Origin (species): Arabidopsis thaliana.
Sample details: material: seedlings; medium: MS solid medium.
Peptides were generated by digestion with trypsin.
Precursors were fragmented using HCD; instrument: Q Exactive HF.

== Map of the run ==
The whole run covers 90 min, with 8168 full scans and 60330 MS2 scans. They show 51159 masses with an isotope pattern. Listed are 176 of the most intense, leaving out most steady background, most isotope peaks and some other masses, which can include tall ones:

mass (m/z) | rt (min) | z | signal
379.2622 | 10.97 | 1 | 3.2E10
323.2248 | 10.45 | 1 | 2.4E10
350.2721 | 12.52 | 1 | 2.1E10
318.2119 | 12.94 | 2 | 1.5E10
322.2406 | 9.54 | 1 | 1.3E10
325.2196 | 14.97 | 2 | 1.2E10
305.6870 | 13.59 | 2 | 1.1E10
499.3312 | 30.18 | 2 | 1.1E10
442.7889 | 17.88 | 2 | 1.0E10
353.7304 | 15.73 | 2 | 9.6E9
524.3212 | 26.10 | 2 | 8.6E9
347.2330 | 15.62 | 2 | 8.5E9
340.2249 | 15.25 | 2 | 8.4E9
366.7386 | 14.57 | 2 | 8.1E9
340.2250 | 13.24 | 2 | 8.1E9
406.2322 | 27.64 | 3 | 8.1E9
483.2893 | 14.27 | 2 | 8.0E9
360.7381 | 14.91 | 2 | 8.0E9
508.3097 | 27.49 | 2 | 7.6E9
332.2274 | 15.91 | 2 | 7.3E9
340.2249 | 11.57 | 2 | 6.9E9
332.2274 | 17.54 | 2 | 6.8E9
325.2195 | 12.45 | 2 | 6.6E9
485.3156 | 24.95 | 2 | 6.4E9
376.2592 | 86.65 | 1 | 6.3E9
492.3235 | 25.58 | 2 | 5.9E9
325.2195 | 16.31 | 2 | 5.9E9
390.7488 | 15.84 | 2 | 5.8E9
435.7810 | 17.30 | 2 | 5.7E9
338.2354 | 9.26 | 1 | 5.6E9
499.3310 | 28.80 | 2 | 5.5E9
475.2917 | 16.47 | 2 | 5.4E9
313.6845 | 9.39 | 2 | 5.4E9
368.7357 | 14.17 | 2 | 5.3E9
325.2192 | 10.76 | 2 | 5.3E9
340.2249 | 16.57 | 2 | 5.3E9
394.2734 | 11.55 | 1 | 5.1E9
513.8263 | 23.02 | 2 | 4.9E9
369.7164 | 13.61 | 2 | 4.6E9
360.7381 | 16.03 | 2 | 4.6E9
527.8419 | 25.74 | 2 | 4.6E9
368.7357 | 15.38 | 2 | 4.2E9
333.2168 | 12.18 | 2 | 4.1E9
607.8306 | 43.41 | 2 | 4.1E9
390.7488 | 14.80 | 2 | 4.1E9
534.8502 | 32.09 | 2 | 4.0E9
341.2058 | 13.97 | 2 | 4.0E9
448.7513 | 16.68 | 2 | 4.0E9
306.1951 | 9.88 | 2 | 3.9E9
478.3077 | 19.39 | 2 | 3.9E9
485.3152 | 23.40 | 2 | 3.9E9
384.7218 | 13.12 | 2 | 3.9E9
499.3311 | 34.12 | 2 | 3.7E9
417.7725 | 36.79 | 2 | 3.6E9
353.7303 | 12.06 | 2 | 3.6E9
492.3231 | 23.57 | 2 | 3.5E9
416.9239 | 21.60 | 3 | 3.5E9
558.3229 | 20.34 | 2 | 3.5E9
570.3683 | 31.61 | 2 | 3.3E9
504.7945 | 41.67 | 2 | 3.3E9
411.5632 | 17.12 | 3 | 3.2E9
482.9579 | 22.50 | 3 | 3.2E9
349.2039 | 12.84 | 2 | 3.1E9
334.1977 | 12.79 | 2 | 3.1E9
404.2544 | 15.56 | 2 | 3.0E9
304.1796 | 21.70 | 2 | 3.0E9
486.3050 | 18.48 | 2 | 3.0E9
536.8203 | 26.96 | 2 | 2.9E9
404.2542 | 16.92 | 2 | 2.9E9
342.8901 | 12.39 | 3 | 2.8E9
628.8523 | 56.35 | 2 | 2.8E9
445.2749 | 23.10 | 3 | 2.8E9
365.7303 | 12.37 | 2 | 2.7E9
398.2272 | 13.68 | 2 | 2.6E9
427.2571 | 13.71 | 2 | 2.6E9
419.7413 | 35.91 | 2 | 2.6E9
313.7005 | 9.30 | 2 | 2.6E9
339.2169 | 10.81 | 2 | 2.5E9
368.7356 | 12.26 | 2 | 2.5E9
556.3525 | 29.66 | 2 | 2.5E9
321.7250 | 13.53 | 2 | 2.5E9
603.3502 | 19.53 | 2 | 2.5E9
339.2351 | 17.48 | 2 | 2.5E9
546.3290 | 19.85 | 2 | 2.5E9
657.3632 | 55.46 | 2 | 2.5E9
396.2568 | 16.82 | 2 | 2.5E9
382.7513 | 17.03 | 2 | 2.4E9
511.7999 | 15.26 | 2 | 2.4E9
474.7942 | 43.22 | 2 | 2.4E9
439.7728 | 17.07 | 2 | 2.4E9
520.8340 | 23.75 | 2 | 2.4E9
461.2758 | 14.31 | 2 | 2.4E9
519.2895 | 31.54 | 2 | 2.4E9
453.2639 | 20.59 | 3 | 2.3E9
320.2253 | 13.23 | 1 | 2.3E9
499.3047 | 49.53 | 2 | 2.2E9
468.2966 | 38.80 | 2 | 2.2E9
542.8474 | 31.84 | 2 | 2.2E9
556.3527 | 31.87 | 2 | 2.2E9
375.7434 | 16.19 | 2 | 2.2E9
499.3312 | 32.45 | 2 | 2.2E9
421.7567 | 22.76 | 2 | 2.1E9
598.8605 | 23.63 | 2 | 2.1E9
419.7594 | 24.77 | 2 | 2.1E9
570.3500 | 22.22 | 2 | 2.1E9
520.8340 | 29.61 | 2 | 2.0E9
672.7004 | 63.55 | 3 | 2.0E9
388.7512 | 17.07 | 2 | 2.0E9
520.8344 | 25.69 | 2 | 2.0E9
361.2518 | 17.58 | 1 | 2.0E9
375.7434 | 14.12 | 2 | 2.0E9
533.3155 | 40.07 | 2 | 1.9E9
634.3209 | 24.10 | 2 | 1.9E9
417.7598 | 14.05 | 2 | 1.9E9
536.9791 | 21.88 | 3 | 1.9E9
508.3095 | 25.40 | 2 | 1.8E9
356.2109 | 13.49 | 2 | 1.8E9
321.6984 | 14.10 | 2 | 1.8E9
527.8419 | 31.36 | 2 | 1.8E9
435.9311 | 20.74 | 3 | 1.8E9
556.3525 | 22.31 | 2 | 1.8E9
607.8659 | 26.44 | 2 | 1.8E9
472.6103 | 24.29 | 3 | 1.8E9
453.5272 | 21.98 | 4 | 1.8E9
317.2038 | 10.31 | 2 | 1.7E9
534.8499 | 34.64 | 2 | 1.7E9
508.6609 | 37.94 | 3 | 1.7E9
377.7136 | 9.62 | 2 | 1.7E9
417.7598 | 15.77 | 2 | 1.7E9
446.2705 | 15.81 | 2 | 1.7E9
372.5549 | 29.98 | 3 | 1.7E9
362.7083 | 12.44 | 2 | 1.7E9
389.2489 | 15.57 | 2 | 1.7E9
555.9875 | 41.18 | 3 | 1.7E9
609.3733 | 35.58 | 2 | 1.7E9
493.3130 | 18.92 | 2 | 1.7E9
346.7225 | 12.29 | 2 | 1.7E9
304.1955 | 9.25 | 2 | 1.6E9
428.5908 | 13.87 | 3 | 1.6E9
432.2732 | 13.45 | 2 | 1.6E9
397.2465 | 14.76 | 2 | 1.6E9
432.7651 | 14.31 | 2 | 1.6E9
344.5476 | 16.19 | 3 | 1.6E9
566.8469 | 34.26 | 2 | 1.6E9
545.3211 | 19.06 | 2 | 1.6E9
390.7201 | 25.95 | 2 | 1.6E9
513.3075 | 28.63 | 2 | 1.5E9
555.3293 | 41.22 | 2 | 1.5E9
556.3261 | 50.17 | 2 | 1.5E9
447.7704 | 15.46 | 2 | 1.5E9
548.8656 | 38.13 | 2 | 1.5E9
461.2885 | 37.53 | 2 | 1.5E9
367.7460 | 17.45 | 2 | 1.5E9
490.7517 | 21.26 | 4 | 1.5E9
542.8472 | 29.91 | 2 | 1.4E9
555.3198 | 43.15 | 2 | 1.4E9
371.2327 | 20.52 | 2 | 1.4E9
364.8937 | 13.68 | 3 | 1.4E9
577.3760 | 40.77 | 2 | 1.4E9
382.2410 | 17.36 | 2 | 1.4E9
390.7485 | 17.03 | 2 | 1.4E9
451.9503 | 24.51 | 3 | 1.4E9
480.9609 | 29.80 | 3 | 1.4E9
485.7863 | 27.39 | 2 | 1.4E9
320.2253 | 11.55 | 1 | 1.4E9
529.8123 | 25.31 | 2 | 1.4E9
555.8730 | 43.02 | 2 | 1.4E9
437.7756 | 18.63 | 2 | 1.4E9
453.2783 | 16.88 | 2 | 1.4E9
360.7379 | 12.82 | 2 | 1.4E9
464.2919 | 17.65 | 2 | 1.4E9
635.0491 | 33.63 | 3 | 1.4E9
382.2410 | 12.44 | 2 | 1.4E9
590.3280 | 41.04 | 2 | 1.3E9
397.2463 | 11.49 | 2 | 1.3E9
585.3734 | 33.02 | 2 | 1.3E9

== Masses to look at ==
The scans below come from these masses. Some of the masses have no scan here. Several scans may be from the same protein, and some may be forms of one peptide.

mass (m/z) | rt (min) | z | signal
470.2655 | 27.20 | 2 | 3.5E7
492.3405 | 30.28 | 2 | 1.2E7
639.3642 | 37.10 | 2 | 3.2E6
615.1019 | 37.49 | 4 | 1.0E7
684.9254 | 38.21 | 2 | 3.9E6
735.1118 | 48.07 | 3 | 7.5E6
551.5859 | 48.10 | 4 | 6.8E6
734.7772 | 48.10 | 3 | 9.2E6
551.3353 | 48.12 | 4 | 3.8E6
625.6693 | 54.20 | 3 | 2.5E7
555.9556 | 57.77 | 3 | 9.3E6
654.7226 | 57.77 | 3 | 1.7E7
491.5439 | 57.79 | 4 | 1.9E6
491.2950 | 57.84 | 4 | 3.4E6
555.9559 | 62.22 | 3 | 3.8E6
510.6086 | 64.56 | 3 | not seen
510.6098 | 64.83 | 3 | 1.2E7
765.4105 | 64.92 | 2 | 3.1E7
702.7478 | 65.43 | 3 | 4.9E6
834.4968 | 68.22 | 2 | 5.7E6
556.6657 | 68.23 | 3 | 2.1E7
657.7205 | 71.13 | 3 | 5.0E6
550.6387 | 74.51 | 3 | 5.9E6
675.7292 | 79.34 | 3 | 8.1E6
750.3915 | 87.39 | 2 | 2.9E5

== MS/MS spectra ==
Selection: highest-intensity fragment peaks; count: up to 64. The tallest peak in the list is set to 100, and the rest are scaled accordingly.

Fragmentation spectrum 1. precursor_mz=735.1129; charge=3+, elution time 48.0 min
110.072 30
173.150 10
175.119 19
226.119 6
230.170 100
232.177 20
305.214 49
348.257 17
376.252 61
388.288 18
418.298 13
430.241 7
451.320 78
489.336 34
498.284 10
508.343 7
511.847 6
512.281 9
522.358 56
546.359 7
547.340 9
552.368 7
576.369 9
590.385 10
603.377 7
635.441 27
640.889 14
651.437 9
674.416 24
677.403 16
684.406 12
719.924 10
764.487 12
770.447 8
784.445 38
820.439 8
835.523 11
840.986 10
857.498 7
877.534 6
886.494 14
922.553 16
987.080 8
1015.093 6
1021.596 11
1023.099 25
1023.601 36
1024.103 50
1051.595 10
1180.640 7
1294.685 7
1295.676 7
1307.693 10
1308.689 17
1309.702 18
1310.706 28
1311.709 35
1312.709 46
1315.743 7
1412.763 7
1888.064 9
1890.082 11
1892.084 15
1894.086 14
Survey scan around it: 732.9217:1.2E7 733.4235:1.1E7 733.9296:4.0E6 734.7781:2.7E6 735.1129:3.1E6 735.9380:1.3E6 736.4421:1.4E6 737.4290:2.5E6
Matched peaks: 451.320 (y1 +K[+304.2071]), 522.358 (y2 +A), 635.441 (y3 +I), 764.487 (y4 +E), 835.523 (y5 +A), 922.553 (y6 +S), 1051.595 (y7 +E), 1180.640 (y8 +E), 857.498 (y10++ +TK[+304.2071]), 376.252 (b1 +[+304.2071]-A), 489.336 (b2 +I), 590.385 (b3 +T), 511.847 (b4++ +K[+304.2071]), 576.369 (b5++ +E), 640.889 (b6++ +E), 684.406 (b7++ +S), 719.924 (b8++ +A), 784.445 (b9++ +E), 840.986 (b10++ +I), 348.257 (a1), 305.214 (tag ion)
Putative peptide: [+304.2071]-AITK[+304.2071]EESAEIAK[+304.2071] picked at isotope +1 - 99%
Protein: Outer envelope protein 64, chloroplastic (OEP64, Q9LVH5)

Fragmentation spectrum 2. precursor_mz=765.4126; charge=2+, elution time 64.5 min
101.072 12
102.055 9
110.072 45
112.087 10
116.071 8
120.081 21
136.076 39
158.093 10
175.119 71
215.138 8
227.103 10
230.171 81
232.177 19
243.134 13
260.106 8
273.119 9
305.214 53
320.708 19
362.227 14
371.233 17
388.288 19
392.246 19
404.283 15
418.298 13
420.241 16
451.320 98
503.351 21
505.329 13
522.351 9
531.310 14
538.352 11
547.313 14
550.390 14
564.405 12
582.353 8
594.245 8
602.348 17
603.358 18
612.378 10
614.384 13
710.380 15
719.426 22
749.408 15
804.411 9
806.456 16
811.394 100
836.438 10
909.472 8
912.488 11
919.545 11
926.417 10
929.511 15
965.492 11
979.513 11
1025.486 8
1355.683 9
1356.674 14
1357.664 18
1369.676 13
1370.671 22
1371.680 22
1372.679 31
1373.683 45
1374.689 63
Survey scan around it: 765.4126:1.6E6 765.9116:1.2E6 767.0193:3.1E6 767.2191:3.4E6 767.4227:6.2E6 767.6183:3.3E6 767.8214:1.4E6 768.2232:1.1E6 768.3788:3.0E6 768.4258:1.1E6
Matched peaks: 175.119 (y1 +R), 811.394 (y7), 926.417 (y8 +D), 1025.486 (y9 +V), 392.246 (b1 +[+304.2071]-S), 505.329 (b2 +L), 719.426 (b4 +VD), 806.456 (b5 +S), 919.545 (b6 +L), 158.093 (y1-NH3), 273.119 (y2-NH3), 594.245 (y5-NH3), 112.087 (R-NH3 immonium), 136.076 (Y immonium), 305.214 (tag ion)
Putative peptide: [+304.2071]-SLVDSLYGTDR - 99%
Protein: Probable plastid-lipid-associated protein 2, chloroplastic (PAP2, O49629)

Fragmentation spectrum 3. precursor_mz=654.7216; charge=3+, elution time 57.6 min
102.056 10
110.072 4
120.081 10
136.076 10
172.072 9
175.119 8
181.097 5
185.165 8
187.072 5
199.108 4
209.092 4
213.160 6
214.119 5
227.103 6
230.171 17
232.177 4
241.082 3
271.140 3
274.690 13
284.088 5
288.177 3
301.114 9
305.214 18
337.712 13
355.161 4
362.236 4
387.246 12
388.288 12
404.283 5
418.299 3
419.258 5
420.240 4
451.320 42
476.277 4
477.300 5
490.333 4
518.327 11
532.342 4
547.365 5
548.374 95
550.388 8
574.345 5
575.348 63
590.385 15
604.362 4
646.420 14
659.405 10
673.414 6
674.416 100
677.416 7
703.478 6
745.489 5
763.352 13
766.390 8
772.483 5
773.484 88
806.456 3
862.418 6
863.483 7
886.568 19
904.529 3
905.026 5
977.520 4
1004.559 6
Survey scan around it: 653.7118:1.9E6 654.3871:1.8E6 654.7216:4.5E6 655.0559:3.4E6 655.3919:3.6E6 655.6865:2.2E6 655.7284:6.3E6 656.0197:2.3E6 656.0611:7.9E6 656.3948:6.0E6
Matched peaks: 451.320 (y1 +K[+304.2071]), 548.374 (y2 +P), 274.690 (y2++), 677.416 (y3 +E), 806.456 (y4 +E), 863.483 (y5 +G), 977.520 (y6 +N), 362.236 (b1 +[+304.2071]-G), 419.258 (b2 +G), 518.327 (b3 +V), 575.348 (b4 +G), 674.416 (b5 +V), 773.484 (b6 +V), 886.568 (b7 +I), 659.405 (y3-H2O), 490.333 (a3), 646.420 (a5), 745.489 (a6), 172.072 (int. NG), 185.165 (int. VI-CO), 187.072 (int. GE), 199.108 (int. EP-CO), 209.092 (int. EP-H2O), 213.160 (int. VI), 214.119 (int. VN), 227.103 (int. EP), 271.140 (int. VNG), 301.114 (int. NGE), 102.056 (E immonium), 305.214 (tag ion)
Putative peptide: [+304.2071]-GGVGVVIVNGEEPK[+304.2071] - 99%
Protein: Photosynthetic NDH subunit of subcomplex B 2, chloroplastic (PNSB2, Q94AQ8)
Probably co-isolated: [+304.2071]-TAIIEGDVVGGTC[+57.0215]VNR [z=3] - 175.119 (y1), 477.300 (b2), 590.385 (b3), 763.352 (y7), 862.418 (y8), 1004.559 (b7)

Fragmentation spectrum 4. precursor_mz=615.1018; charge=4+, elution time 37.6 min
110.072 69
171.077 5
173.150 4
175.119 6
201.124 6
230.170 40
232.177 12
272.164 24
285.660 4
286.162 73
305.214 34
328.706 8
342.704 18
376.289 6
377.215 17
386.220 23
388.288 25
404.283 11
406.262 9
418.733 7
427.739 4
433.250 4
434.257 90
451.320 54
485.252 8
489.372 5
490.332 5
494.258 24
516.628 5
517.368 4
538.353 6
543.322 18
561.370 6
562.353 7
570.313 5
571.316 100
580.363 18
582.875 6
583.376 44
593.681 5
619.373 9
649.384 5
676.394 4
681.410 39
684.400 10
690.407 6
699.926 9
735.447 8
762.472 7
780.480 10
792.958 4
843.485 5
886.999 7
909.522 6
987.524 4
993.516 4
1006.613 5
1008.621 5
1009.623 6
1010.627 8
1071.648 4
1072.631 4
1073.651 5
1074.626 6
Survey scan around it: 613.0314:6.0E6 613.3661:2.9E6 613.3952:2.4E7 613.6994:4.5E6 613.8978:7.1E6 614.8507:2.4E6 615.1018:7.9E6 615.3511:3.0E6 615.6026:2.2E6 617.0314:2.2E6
Matched peaks: 451.320 (y1 +K[+304.2071]), 580.363 (y2 +E), 681.410 (y3 +T), 780.480 (y4 +V), 909.522 (y5 +E), 699.926 (y7++ +GK[+304.2071]), 735.447 (y8++ +A), 792.958 (y9++ +D), 843.485 (y10++ +T), 886.999 (y11++ +S), 434.257 (b1 +[+304.2071]-E), 571.316 (b2 +H), 286.162 (b2++), 684.400 (b3 +L), 342.704 (b3++), 386.220 (b4++ +S), 494.258 (b6++ +TD), 516.628 (b9+++ +AGK[+304.2071]), 562.353 (y2-H2O), 762.472 (y4-H2O), 377.215 (b4-H2O++), 427.739 (b5-H2O++), 485.252 (b6-H2O++), 406.262 (a1), 543.322 (a2), 201.124 (int. LS), 490.332 (int. GK[+304.2071]), 561.370 (int. AGK[+304.2071]), 619.373 (int. GK[+304.2071]E), 676.394 (int. DAGK[+304.2071]), 690.407 (int. AGK[+304.2071]E), 110.072 (H immonium), 305.214 (tag ion)
Putative peptide: [+304.2071]-EHLSTDAGK[+304.2071]EVTEK[+304.2071] picked at isotope +1 - 99%
Protein: Sterol carrier protein 2 (SCP2, Q9FMN0)

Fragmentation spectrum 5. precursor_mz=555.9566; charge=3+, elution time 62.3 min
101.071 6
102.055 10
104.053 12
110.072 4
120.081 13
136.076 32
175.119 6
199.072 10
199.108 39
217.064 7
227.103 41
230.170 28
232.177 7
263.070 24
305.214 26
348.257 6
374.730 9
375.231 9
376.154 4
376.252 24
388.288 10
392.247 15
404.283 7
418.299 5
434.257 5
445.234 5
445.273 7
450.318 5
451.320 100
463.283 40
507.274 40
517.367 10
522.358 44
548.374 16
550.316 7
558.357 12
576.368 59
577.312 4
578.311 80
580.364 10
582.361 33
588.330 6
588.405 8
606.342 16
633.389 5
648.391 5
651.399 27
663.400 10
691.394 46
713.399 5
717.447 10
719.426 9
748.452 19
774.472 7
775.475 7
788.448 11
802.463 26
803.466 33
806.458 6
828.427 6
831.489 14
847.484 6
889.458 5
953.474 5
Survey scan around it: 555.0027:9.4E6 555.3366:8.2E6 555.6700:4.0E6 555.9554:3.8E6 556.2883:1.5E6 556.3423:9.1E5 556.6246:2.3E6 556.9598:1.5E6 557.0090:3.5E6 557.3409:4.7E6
Matched peaks: 451.320 (y1 +K[+304.2071]), 582.361 (y2 +M), 713.399 (y3 +M), 828.427 (y4 +D), 392.247 (b1 +[+304.2071]-S), 507.274 (b2 +D), 578.311 (b3 +A), 691.394 (b4 +I), 889.458 (b6-CH4SO), 550.316 (a3), 663.400 (a4), 376.154 (int. IM[+15.9949]D), 104.053 (M immonium), 305.214 (tag ion)
Putative peptide: [+304.2071]-SDAIM[+15.9949]DMMK[+304.2071] - 98%
Protein: Sterol carrier protein 2 (SCP2, Q9FMN0)

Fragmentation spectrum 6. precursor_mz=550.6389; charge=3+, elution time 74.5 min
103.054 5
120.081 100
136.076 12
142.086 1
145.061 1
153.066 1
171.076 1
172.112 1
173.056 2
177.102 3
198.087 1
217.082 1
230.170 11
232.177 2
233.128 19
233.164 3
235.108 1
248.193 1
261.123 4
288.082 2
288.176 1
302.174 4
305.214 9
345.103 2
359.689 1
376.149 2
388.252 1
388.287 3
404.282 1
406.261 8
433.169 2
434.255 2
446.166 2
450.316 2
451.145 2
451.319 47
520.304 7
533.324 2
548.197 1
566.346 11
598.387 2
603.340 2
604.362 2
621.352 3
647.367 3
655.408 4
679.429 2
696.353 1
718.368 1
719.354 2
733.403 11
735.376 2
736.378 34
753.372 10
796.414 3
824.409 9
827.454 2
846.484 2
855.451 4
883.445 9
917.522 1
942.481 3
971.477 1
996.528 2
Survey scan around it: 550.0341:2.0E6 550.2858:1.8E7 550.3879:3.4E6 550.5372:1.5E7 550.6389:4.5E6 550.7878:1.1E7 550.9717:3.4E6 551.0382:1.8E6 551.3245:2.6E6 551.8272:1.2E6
Matched peaks: 451.319 (y1 +K[+304.2071]), 566.346 (y2 +D), 679.429 (y3 +I), 434.255 (b1 +[+304.2071]-E), 696.353 (b3 +DF), 753.372 (b4 +G), 824.409 (b5 +A), 971.477 (b6 +F), 406.261 (a1), 796.414 (a5), 120.081 (F immonium), 305.214 (tag ion)
Putative peptide: [+304.2071]-EDFGAFIDK[+304.2071] - 99%
Protein: Outer envelope protein 64, chloroplastic (OEP64, Q9LVH5)

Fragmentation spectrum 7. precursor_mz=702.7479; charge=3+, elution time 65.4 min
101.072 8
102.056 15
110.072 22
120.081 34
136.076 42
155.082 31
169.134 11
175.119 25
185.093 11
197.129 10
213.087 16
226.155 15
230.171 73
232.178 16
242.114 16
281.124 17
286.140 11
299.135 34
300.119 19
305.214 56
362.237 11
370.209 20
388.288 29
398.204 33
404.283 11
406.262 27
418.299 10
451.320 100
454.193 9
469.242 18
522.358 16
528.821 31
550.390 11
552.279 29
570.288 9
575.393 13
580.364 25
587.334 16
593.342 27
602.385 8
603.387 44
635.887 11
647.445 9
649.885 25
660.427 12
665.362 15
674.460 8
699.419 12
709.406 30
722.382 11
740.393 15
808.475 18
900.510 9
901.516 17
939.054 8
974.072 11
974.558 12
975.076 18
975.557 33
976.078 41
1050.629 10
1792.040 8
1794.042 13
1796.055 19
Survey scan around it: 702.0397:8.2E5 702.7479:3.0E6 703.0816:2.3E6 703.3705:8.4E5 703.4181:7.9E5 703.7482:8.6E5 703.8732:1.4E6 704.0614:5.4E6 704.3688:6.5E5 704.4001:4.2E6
Matched peaks: 451.320 (y1 +K[+304.2071]), 580.364 (y2 +E), 709.406 (y3 +E), 808.475 (y4 +V), 362.237 (b1 +[+304.2071]-G), 528.821 (b4++ +K[+304.2071]FD), 593.342 (b5++ +E), 649.885 (b6++ +L), 699.419 (b7++ +V), 102.056 (E immonium), 120.081 (F immonium), 305.214 (tag ion)
Putative peptide: [+304.2071]-GK[+304.2071]FDELVEEK[+304.2071] - 98%
Protein: Iron-sulfur assembly protein IscA-like 1, mitochondrial (At2g16710, Q8LBM4)

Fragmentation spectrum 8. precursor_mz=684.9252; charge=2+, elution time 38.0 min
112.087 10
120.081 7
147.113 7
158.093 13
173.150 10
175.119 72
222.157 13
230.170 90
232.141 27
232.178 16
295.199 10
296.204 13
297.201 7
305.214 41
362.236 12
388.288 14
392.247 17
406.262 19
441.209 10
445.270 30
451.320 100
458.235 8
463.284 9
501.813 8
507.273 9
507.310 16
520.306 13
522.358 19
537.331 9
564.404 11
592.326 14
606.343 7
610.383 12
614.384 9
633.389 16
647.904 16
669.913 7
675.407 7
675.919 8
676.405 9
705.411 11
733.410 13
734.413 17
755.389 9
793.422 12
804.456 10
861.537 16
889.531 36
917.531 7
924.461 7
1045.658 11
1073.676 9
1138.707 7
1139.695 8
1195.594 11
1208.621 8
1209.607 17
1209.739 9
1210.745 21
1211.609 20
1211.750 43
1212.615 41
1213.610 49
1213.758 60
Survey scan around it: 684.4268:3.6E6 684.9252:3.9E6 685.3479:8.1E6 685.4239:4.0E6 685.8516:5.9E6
Matched peaks: 451.320 (y1 +K[+304.2071]), 564.404 (y2 +I), 861.537 (y5 +PAE), 406.262 (b1 +[+304.2071]-T), 507.310 (b2 +T), 675.407 (b4 +PA), 917.531 (b6 +EI), 889.531 (a6), 305.214 (tag ion), 676.405 (b4 iso1)
Putative peptide: [+304.2071]-TTPAEIK[+304.2071] picked at isotope +1 - 70%; or [+304.2071]-TGGLNGIK[+304.2071] picked at isotope +1 - 10%; or another sequence or form - 20%
The fragments do not clearly separate these candidates.
Protein: hypothetical protein (AT9943_LOCUS1224, A0A7G2DWR3), if the peptide is right

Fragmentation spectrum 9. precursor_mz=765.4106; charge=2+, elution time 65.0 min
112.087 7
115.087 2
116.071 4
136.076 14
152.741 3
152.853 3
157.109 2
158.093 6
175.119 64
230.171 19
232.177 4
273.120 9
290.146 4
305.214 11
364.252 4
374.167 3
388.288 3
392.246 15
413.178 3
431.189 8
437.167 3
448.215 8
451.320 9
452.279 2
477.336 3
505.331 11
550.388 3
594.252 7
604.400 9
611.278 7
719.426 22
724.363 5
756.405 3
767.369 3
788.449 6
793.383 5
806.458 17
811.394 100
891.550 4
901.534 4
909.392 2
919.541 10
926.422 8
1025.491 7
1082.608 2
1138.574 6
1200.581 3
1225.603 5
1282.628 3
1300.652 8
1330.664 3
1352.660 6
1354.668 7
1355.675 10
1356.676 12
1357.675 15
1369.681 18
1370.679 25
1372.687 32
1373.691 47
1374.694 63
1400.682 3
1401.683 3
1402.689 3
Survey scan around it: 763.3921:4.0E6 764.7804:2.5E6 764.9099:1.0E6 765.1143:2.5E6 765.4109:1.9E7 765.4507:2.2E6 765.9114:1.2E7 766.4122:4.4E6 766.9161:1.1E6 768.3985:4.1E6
The same precursor as scan 2. Shared peaks include scan 2's b2, b4, b5, b6, y1, y7, y8 and y9.
Matched peaks: 175.119 (y1 +R), 290.146 (y2 +D), 448.215 (y4 +GT), 611.278 (y5 +Y), 724.363 (y6 +L), 811.394 (y7 +S), 926.422 (y8 +D), 1025.491 (y9 +V), 1138.574 (y10 +L), 392.246 (b1 +[+304.2071]-S), 505.331 (b2 +L), 604.400 (b3 +V), 719.426 (b4 +D), 806.458 (b5 +S), 919.541 (b6 +L), 1082.608 (b7 +Y), 157.109 (y1-H2O), 158.093 (y1-NH3), 273.120 (y2-NH3), 374.167 (y3-NH3), 431.189 (y4-NH3), 594.252 (y5-NH3), 793.383 (y7-H2O), 909.392 (y8-NH3), 788.449 (b5-H2O), 901.534 (b6-H2O), 364.252 (a1), 477.336 (a2), 891.550 (a6), 756.405 (p-H2O++), 437.167 (int. YGTD), 112.087 (R-NH3 immonium), 136.076 (Y immonium), 305.214 (tag ion)
Putative peptide: [+304.2071]-SLVDSLYGTDR - 99%
Protein: Probable plastid-lipid-associated protein 2, chloroplastic (PAP2, O49629)

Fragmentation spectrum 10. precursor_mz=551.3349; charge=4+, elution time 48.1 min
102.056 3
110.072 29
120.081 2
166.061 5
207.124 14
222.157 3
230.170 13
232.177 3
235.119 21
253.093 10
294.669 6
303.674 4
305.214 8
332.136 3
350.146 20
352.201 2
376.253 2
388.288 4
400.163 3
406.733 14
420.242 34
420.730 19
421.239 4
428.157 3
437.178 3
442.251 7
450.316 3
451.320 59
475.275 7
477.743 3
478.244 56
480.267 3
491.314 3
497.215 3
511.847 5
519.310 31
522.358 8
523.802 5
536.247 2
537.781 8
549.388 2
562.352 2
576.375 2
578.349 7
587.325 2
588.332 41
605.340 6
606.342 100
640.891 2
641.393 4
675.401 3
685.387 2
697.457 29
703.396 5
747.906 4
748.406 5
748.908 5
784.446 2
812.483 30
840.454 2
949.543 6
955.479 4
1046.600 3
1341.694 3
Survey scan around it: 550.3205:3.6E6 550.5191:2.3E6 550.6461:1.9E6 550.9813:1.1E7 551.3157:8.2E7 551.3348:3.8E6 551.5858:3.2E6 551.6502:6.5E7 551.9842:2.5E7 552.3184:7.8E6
Matched peaks: 451.320 (y1 +K[+304.2071]), 522.358 (y2 +A), 376.253 (b1 +[+304.2071]-A), 511.847 (b4++ +ITK[+304.2071]), 640.891 (b6++ +EE), 784.446 (b9++ +SAE), 675.401 (b7-H2O++), 102.056 (E immonium), 305.214 (tag ion)
Putative peptide: [+304.2071]-AITK[+304.2071]EESAEIAK[+304.2071] - 90%
Protein: Outer envelope protein 64, chloroplastic (OEP64, Q9LVH5)
Probably co-isolated: [+304.2071]-DVSPHDFVK[+304.2071] [z=3] - 519.310 (b2), 606.342 (b3), 697.457 (y3), 703.396 (b4), 812.483 (y4), 840.454 (b5), 949.543 (y5), 955.479 (b6), 1046.600 (y6)

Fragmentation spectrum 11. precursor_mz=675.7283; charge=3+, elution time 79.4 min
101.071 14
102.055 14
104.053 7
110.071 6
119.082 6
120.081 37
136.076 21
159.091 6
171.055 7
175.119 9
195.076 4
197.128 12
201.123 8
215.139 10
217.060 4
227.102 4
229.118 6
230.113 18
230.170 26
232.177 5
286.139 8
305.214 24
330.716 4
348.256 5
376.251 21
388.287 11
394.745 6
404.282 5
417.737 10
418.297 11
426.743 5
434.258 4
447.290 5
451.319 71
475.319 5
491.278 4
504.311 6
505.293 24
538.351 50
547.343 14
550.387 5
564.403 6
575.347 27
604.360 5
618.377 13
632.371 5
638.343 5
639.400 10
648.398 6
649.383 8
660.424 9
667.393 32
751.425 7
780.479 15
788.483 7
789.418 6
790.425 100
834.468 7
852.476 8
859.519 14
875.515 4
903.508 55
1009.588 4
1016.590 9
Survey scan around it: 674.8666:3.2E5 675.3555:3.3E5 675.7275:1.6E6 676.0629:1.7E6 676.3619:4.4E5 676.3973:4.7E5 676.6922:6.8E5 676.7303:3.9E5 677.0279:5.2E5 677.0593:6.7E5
Matched peaks: 451.319 (y1 +K[+304.2071]), 538.351 (y2 +S), 667.393 (y3 +E), 780.479 (y4 +L), 1009.588 (y6 +TQ), 376.251 (b1 +[+304.2071]-A), 505.293 (b2 +E), 618.377 (b3 +I), 790.425 (b5 +GD), 903.508 (b6 +L), 1016.590 (b7 +I), 649.383 (y3-H2O), 348.256 (a1), 875.515 (a6), 197.128 (int. IT-H2O), 201.123 (int. DL-CO), 215.139 (int. IT), 229.118 (int. DL), 230.113 (int. TQ), 286.139 (int. IGD), 101.071 (Q immonium), 102.055 (E immonium), 305.214 (tag ion)
Putative peptide: [+304.2071]-AEIGDLITQLESK[+304.2071] - 99%
Protein: Probable plastid-lipid-associated protein 2, chloroplastic (PAP2, O49629)

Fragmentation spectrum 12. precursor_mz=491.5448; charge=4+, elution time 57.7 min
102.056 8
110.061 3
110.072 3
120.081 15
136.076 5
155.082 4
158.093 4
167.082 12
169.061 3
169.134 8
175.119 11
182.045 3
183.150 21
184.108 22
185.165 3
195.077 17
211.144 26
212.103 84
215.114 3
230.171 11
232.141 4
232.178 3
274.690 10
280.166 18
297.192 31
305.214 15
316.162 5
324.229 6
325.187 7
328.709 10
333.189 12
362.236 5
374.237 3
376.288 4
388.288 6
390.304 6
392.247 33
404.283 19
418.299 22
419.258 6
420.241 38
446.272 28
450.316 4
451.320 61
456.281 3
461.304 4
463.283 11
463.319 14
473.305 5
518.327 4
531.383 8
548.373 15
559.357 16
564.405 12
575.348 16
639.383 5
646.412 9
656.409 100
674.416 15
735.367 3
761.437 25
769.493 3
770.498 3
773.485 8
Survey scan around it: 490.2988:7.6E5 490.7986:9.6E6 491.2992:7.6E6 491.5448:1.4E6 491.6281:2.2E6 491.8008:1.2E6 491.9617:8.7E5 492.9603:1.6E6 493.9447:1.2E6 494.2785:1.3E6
Matched peaks: 451.320 (y1 +K[+304.2071]), 548.373 (y2 +P), 274.690 (y2++), 362.236 (b1 +[+304.2071]-G), 419.258 (b2 +G), 518.327 (b3 +V), 575.348 (b4 +G), 674.416 (b5 +V), 773.485 (b6 +V), 656.409 (b5-H2O), 102.056 (E immonium), 305.214 (tag ion)
Putative peptide: [+304.2071]-GGVGVVIVNGEEPK[+304.2071] picked at isotope +1 - 95%
Protein: Photosynthetic NDH subunit of subcomplex B 2, chloroplastic (PNSB2, Q94AQ8)

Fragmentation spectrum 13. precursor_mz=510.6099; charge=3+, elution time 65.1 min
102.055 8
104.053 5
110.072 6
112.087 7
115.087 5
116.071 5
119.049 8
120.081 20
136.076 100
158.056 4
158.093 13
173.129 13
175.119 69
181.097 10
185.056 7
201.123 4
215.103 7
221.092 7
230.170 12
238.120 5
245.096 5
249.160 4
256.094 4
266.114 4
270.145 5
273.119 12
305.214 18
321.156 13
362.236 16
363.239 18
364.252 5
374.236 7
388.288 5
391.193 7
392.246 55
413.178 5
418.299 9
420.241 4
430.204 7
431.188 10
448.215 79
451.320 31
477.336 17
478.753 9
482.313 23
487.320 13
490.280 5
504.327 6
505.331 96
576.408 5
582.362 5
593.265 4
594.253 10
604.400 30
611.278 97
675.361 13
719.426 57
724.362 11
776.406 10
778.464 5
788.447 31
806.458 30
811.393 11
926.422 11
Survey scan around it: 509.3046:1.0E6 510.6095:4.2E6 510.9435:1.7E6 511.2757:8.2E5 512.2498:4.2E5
Same neutral mass as scan 9, in a different charge state and at about the same time. The peaks in common include scan 9's b4, b5, y1, y4, y5, y6, y7 and y8.
Matched peaks: 175.119 (y1 +R), 391.193 (y3 +TD), 448.215 (y4 +G), 611.278 (y5 +Y), 724.362 (y6 +L), 811.393 (y7 +S), 926.422 (y8 +D), 392.246 (b1 +[+304.2071]-S), 505.331 (b2 +L), 604.400 (b3 +V), 719.426 (b4 +D), 806.458 (b5 +S), 158.093 (y1-NH3), 273.119 (y2-NH3), 430.204 (y4-H2O), 431.188 (y4-NH3), 593.265 (y5-H2O), 594.253 (y5-NH3), 487.320 (b2-H2O), 788.447 (b5-H2O), 364.252 (a1), 477.336 (a2), 576.408 (a3), 778.464 (a5), 173.129 (int. SL-CO), 201.123 (int. SL), 215.103 (int. VD), 221.092 (int. YG), 112.087 (R-NH3 immonium), 136.076 (Y immonium), 305.214 (tag ion)
Putative peptide: [+304.2071]-SLVDSLYGTDR - 99%
Protein: Probable plastid-lipid-associated protein 2, chloroplastic (PAP2, O49629)

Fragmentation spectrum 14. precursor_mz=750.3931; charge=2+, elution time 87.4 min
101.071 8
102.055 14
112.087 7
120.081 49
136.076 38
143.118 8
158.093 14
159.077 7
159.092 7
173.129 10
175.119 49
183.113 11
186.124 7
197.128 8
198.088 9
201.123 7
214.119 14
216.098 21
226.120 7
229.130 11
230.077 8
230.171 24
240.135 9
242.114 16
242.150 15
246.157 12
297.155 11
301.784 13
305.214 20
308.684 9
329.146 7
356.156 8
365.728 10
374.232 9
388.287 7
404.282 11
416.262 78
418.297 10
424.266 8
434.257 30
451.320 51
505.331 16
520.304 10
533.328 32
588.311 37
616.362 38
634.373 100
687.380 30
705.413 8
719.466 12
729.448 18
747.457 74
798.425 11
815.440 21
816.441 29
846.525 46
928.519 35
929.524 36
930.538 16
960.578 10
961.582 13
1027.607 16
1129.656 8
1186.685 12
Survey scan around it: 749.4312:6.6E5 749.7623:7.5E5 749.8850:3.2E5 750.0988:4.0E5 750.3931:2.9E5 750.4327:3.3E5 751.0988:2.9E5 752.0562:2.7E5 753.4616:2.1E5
Matched peaks: no assignments
Putative peptide: no reliable match
Some peaks fit a peptide that may have been co-isolated: [+304.2071]-EVTIVNTGTVLQVGDGIAR [z=3] - 175.119 (y1), 246.157 (y2), 416.262 (y4), 533.328 (b2), 588.311 (y6), 634.373 (b3), 687.380 (y7), 747.457 (b4), 815.440 (y8), 846.525 (b5), 928.519 (y9)

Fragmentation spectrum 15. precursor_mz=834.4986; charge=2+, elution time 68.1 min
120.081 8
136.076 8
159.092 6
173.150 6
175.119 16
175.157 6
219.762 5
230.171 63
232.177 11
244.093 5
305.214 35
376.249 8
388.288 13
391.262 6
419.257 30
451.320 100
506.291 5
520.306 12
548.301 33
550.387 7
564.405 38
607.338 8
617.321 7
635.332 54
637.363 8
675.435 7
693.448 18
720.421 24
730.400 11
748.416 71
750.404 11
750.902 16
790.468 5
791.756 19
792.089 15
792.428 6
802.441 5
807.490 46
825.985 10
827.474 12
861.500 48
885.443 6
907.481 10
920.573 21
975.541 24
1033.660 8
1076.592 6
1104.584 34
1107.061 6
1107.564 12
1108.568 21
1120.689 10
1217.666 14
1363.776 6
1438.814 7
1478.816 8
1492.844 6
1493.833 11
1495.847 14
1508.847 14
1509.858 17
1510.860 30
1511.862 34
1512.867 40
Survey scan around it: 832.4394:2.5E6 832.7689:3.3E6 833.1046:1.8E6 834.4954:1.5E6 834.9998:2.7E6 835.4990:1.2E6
Matched peaks: 451.320 (y1 +K[+304.2071]), 564.405 (y2 +L), 693.448 (y3 +E), 807.490 (y4 +N), 920.573 (y5 +I), 1033.660 (y6 +L), 1120.689 (y7 +S), 419.257 (b1 +[+304.2071]-N), 548.301 (b2 +E), 635.332 (b3 +S), 748.416 (b4 +L), 861.500 (b5 +I), 975.541 (b6 +N), 1104.584 (b7 +E), 1217.666 (b8 +L), 675.435 (y3-H2O), 790.468 (y4-NH3), 617.321 (b3-H2O), 730.400 (b4-H2O), 391.262 (a1), 520.306 (a2), 607.338 (a3), 720.421 (a4), 1076.592 (a7), 825.985 (p-NH3++), 244.093 (int. NE), 305.214 (tag ion)
Putative peptide: [+304.2071]-NESLINELK[+304.2071] - 99%
Protein: 1-deoxy-D-xylulose 5-phosphate reductoisomerase, chloroplastic (DXR, Q9XFS9)

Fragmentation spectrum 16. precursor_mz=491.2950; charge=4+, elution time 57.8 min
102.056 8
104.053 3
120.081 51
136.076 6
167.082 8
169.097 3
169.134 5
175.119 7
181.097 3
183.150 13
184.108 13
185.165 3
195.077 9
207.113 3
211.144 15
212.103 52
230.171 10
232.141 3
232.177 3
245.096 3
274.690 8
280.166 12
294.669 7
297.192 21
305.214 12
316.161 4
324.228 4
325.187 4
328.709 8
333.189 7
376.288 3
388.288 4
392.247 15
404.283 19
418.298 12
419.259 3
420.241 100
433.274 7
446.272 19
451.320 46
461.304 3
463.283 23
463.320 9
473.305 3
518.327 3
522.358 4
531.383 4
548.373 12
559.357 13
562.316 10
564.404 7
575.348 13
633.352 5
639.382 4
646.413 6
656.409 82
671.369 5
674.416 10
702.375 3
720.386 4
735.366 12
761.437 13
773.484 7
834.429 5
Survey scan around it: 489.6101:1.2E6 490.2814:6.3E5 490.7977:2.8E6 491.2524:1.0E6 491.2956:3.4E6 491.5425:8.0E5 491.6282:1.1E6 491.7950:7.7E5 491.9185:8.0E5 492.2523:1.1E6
Same neutral mass as scan 3, at another charge and at about the same time. Shared peaks include scan 3's b2, b3, b4, b5, b6, y1, y2 and y2++.
Matched peaks: 451.320 (y1 +K[+304.2071]), 548.373 (y2 +P), 274.690 (y2++), 419.259 (b2 +[+304.2071]-GG), 518.327 (b3 +V), 575.348 (b4 +G), 674.416 (b5 +V), 773.484 (b6 +V), 656.409 (b5-H2O), 102.056 (E immonium), 305.214 (tag ion)
Putative peptide: [+304.2071]-GGVGVVIVNGEEPK[+304.2071] - 99%
Protein: Photosynthetic NDH subunit of subcomplex B 2, chloroplastic (PNSB2, Q94AQ8)

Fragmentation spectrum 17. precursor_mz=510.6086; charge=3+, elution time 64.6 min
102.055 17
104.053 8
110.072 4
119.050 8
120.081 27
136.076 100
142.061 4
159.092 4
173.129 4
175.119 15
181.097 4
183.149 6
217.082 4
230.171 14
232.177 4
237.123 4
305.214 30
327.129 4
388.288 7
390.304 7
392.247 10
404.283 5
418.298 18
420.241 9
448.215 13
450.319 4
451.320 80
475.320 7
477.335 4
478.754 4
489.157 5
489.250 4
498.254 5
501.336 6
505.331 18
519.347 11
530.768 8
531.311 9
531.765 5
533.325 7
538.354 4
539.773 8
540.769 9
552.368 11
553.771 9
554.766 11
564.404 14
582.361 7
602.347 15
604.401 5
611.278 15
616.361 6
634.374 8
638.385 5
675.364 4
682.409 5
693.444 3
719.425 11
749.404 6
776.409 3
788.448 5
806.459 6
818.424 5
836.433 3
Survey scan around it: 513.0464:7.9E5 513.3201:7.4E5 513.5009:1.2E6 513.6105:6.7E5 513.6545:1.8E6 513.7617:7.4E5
The same neutral mass as scan 9, at another charge and at about the same time. Shared peaks include that scan's b1, b2, b3, b4, b5, y1, y4 and y5.
Matched peaks: 175.119 (y1 +R), 448.215 (y4 +GTD), 611.278 (y5 +Y), 392.247 (b1 +[+304.2071]-S), 505.331 (b2 +L), 604.401 (b3 +V), 719.425 (b4 +D), 806.459 (b5 +S), 788.448 (b5-H2O), 477.335 (a2), 136.076 (Y immonium), 305.214 (tag ion)
Putative peptide: [+304.2071]-SLVDSLYGTDR - 99%
Protein: Probable plastid-lipid-associated protein 2, chloroplastic (PAP2, O49629)

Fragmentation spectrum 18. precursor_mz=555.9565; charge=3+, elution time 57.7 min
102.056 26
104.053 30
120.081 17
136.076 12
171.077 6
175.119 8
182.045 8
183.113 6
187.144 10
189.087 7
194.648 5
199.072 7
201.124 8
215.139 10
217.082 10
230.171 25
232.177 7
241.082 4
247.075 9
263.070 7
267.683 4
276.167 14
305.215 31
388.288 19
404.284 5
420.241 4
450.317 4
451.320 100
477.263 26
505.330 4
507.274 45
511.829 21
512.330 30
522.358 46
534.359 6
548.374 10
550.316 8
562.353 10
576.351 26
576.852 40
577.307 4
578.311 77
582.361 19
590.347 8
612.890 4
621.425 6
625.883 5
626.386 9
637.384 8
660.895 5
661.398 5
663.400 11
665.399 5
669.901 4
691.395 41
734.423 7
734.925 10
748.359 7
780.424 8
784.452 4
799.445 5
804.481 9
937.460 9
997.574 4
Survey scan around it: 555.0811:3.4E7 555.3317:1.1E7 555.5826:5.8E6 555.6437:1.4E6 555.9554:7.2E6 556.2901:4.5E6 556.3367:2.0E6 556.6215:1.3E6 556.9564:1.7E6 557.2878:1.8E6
The same precursor as scan 5, but 5 min earlier. A modification may sit on another residue here, which would move the fragments between the two sites. Recurring here: scan 5's b2, b3, b4, y1 and y2.
Matched peaks: 451.320 (y1 +K[+304.2071]), 582.361 (y2 +M), 507.274 (b2 +[+304.2071]-SD), 578.311 (b3 +A), 691.395 (b4 +I), 937.460 (b6 +MD), 665.399 (y3-CH4SO), 780.424 (y4-CH4SO), 550.316 (a3), 663.400 (a4), 104.053 (M immonium), 305.215 (tag ion)
Putative peptide: [+304.2071]-SDAIMDM[+15.9949]MK[+304.2071] - 90%; or [+304.2071]-SDAIM[+15.9949]DMMK[+304.2071] - 5%
The peaks do not settle the modification site.
Protein: Sterol carrier protein 2 (SCP2, Q9FMN0)

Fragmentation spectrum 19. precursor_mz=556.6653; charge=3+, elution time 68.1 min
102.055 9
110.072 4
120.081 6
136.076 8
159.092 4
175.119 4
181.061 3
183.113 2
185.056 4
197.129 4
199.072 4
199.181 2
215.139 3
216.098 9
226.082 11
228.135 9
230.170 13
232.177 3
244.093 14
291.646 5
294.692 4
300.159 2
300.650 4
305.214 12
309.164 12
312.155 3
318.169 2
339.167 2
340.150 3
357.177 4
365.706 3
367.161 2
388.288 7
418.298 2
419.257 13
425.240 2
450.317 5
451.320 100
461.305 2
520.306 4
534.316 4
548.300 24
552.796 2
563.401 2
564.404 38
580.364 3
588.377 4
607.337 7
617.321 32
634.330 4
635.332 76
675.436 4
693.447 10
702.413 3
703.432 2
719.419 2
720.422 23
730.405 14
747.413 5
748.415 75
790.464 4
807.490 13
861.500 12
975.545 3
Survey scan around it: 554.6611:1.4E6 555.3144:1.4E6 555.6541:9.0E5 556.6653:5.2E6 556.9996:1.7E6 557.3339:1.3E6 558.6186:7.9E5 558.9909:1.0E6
Same neutral mass as scan 15, in a different charge state and at about the same time. The peaks in common include scan 15's b3, b4, b5, b6, y1, y2, y3 and y4.
Matched peaks: 451.320 (y1 +K[+304.2071]), 564.404 (y2 +L), 693.447 (y3 +E), 807.490 (y4 +N), 419.257 (b1 +[+304.2071]-N), 548.300 (b2 +E), 635.332 (b3 +S), 748.415 (b4 +L), 861.500 (b5 +I), 975.545 (b6 +N), 675.436 (y3-H2O), 790.464 (y4-NH3), 617.321 (b3-H2O), 730.405 (b4-H2O), 520.306 (a2), 607.337 (a3), 720.422 (a4), 216.098 (int. NE-CO), 226.082 (int. NE-H2O), 228.135 (int. IN), 244.093 (int. NE), 339.167 (int. INE-H2O), 357.177 (int. INE), 102.055 (E immonium), 305.214 (tag ion)
Putative peptide: [+304.2071]-NESLINELK[+304.2071] - 99%
Protein: 1-deoxy-D-xylulose 5-phosphate reductoisomerase, chloroplastic (DXR, Q9XFS9)

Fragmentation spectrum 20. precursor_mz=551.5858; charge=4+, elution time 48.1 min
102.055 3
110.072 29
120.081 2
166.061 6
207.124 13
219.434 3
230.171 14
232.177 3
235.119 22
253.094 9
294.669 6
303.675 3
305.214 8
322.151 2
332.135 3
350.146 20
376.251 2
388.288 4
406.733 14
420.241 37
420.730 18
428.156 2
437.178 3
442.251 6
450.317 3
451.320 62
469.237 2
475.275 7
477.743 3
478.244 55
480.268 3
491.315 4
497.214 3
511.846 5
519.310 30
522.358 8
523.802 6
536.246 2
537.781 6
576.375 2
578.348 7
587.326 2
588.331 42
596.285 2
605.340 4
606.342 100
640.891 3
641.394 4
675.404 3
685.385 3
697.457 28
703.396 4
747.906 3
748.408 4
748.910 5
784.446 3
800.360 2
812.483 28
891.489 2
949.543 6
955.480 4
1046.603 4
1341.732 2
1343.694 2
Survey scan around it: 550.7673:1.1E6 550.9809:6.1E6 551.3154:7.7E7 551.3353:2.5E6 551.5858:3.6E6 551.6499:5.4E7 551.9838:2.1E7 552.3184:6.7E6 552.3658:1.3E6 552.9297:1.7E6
Matched peaks: 451.320 (y1 +K[+304.2071]), 522.358 (y2 +A), 376.251 (b1 +[+304.2071]-A), 511.846 (b4++ +ITK[+304.2071]), 576.375 (b5++ +E), 640.891 (b6++ +E), 784.446 (b9++ +SAE), 675.404 (b7-H2O++), 102.055 (E immonium), 305.214 (tag ion), 641.394 (b6++ iso1)
Putative peptide: [+304.2071]-AITK[+304.2071]EESAEIAK[+304.2071] picked at isotope +1 - 90%
Protein: Outer envelope protein 64, chloroplastic (OEP64, Q9LVH5)

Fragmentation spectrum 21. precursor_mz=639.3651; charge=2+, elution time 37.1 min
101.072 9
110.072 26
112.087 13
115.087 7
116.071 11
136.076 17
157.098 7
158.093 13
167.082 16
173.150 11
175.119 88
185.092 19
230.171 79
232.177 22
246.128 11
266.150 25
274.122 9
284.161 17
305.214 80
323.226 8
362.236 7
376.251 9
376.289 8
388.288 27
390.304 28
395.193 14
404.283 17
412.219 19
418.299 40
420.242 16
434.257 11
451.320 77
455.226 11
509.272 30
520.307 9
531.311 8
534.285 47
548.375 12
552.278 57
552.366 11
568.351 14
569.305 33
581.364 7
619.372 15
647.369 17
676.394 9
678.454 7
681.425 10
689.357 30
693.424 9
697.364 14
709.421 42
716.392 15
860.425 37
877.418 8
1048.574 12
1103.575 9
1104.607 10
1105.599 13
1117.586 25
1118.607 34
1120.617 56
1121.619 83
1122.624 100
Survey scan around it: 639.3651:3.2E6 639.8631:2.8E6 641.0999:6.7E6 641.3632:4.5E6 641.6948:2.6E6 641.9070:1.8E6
Matched peaks: 175.119 (y1 +R), 569.305 (y5), 697.364 (y7 +GA), 860.425 (y8 +Y), 418.299 (b1 +[+304.2071]-I), 581.364 (b2 +Y), 709.421 (b4 +GA), 158.093 (y1-NH3), 455.226 (y4-NH3), 552.278 (y5-NH3), 390.304 (a1), 681.425 (a4), 266.150 (int. APP), 395.193 (int. PPAE), 112.087 (R-NH3 immonium), 136.076 (Y immonium), 305.214 (tag ion)
Putative peptide: [+304.2071]-IYGAPPAER - 95%
Protein: Photosynthetic NDH subunit of subcomplex B 2, chloroplastic (PNSB2, Q94AQ8)

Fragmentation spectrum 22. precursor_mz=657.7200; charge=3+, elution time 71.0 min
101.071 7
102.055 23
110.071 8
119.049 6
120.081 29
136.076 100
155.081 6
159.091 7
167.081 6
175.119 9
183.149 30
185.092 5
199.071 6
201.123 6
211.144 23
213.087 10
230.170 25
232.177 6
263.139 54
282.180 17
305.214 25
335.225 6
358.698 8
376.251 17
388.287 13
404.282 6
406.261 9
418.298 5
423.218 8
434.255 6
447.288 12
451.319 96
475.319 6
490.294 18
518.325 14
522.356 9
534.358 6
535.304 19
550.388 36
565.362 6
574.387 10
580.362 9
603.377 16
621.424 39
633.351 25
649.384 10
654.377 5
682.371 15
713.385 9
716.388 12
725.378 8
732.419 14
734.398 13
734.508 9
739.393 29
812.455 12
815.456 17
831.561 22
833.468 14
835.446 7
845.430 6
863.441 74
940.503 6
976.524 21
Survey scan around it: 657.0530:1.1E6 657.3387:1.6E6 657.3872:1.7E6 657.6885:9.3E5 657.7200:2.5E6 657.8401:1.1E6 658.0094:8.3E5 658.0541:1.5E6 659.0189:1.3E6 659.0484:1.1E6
Matched peaks: no assignments
Putative peptide: unassigned

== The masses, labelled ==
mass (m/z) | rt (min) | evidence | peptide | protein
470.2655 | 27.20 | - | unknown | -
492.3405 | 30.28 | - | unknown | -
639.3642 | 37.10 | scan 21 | [+304.2071]-IYGAPPAER | PNSB2
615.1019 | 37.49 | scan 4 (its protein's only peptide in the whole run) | [+304.2071]-EHLSTDAGK[+304.2071]EVTEK[+304.2071] picked at isotope +1 | SCP2 (rests on one peptide)
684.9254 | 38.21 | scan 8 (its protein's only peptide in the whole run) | [+304.2071]-TTPAEIK[+304.2071] picked at isotope +1 (uncertain) | hypothetical protein (A0A7G2DWR3), if the peptide is right (rests on one peptide)
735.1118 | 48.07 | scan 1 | [+304.2071]-AITK[+304.2071]EESAEIAK[+304.2071] picked at isotope +1 | OEP64
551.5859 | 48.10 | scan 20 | [+304.2071]-AITK[+304.2071]EESAEIAK[+304.2071] picked at isotope +1 | OEP64
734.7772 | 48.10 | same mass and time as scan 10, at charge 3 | [+304.2071]-AITK[+304.2071]EESAEIAK[+304.2071] | OEP64
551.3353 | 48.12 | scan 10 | [+304.2071]-AITK[+304.2071]EESAEIAK[+304.2071] | OEP64
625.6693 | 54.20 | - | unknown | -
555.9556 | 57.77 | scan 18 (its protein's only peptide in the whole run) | [+304.2071]-SDAIMDM[+15.9949]MK[+304.2071] (site uncertain) | SCP2 (rests on one peptide)
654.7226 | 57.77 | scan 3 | [+304.2071]-GGVGVVIVNGEEPK[+304.2071] | PNSB2
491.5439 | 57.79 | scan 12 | [+304.2071]-GGVGVVIVNGEEPK[+304.2071] picked at isotope +1 | PNSB2
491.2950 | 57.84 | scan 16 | [+304.2071]-GGVGVVIVNGEEPK[+304.2071] | PNSB2
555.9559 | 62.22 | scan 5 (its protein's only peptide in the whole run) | [+304.2071]-SDAIM[+15.9949]DMMK[+304.2071] | SCP2 (rests on one peptide)
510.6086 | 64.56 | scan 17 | [+304.2071]-SLVDSLYGTDR | PAP2
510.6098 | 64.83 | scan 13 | [+304.2071]-SLVDSLYGTDR | PAP2
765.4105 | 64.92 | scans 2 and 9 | [+304.2071]-SLVDSLYGTDR | PAP2
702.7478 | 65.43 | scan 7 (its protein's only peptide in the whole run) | [+304.2071]-GK[+304.2071]FDELVEEK[+304.2071] | At2g16710 (rests on one peptide)
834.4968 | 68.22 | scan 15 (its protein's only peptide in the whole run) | [+304.2071]-NESLINELK[+304.2071] | DXR (rests on one peptide)
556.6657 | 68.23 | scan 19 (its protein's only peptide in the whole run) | [+304.2071]-NESLINELK[+304.2071] | DXR (rests on one peptide)
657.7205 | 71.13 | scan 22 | unknown | -
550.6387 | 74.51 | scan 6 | [+304.2071]-EDFGAFIDK[+304.2071] | OEP64
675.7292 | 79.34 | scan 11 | [+304.2071]-AEIGDLITQLESK[+304.2071] | PAP2
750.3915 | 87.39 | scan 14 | unknown | -

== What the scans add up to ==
- Scans 1, 6, 10 and 20: 2 peptides of Outer envelope protein 64, chloroplastic (OEP64, Q9LVH5). These scans cover residues 32-40 and 467-478 of its 589 residues.
- Scans 2, 9, 11, 13 and 17: 2 peptides of Probable plastid-lipid-associated protein 2, chloroplastic (PAP2, O49629). These scans cover residues 89-99 and 109-121 of its 310 residues.
- Scans 3, 12, 16 and 21: 2 peptides of Photosynthetic NDH subunit of subcomplex B 2, chloroplastic (PNSB2, Q94AQ8). These scans cover residues 100-113 and 258-266 of its 348 residues.
- Scans 4, 5 and 18: 2 peptides of Sterol carrier protein 2 (SCP2, Q9FMN0). These scans cover residues 8-30 of its 123 residues.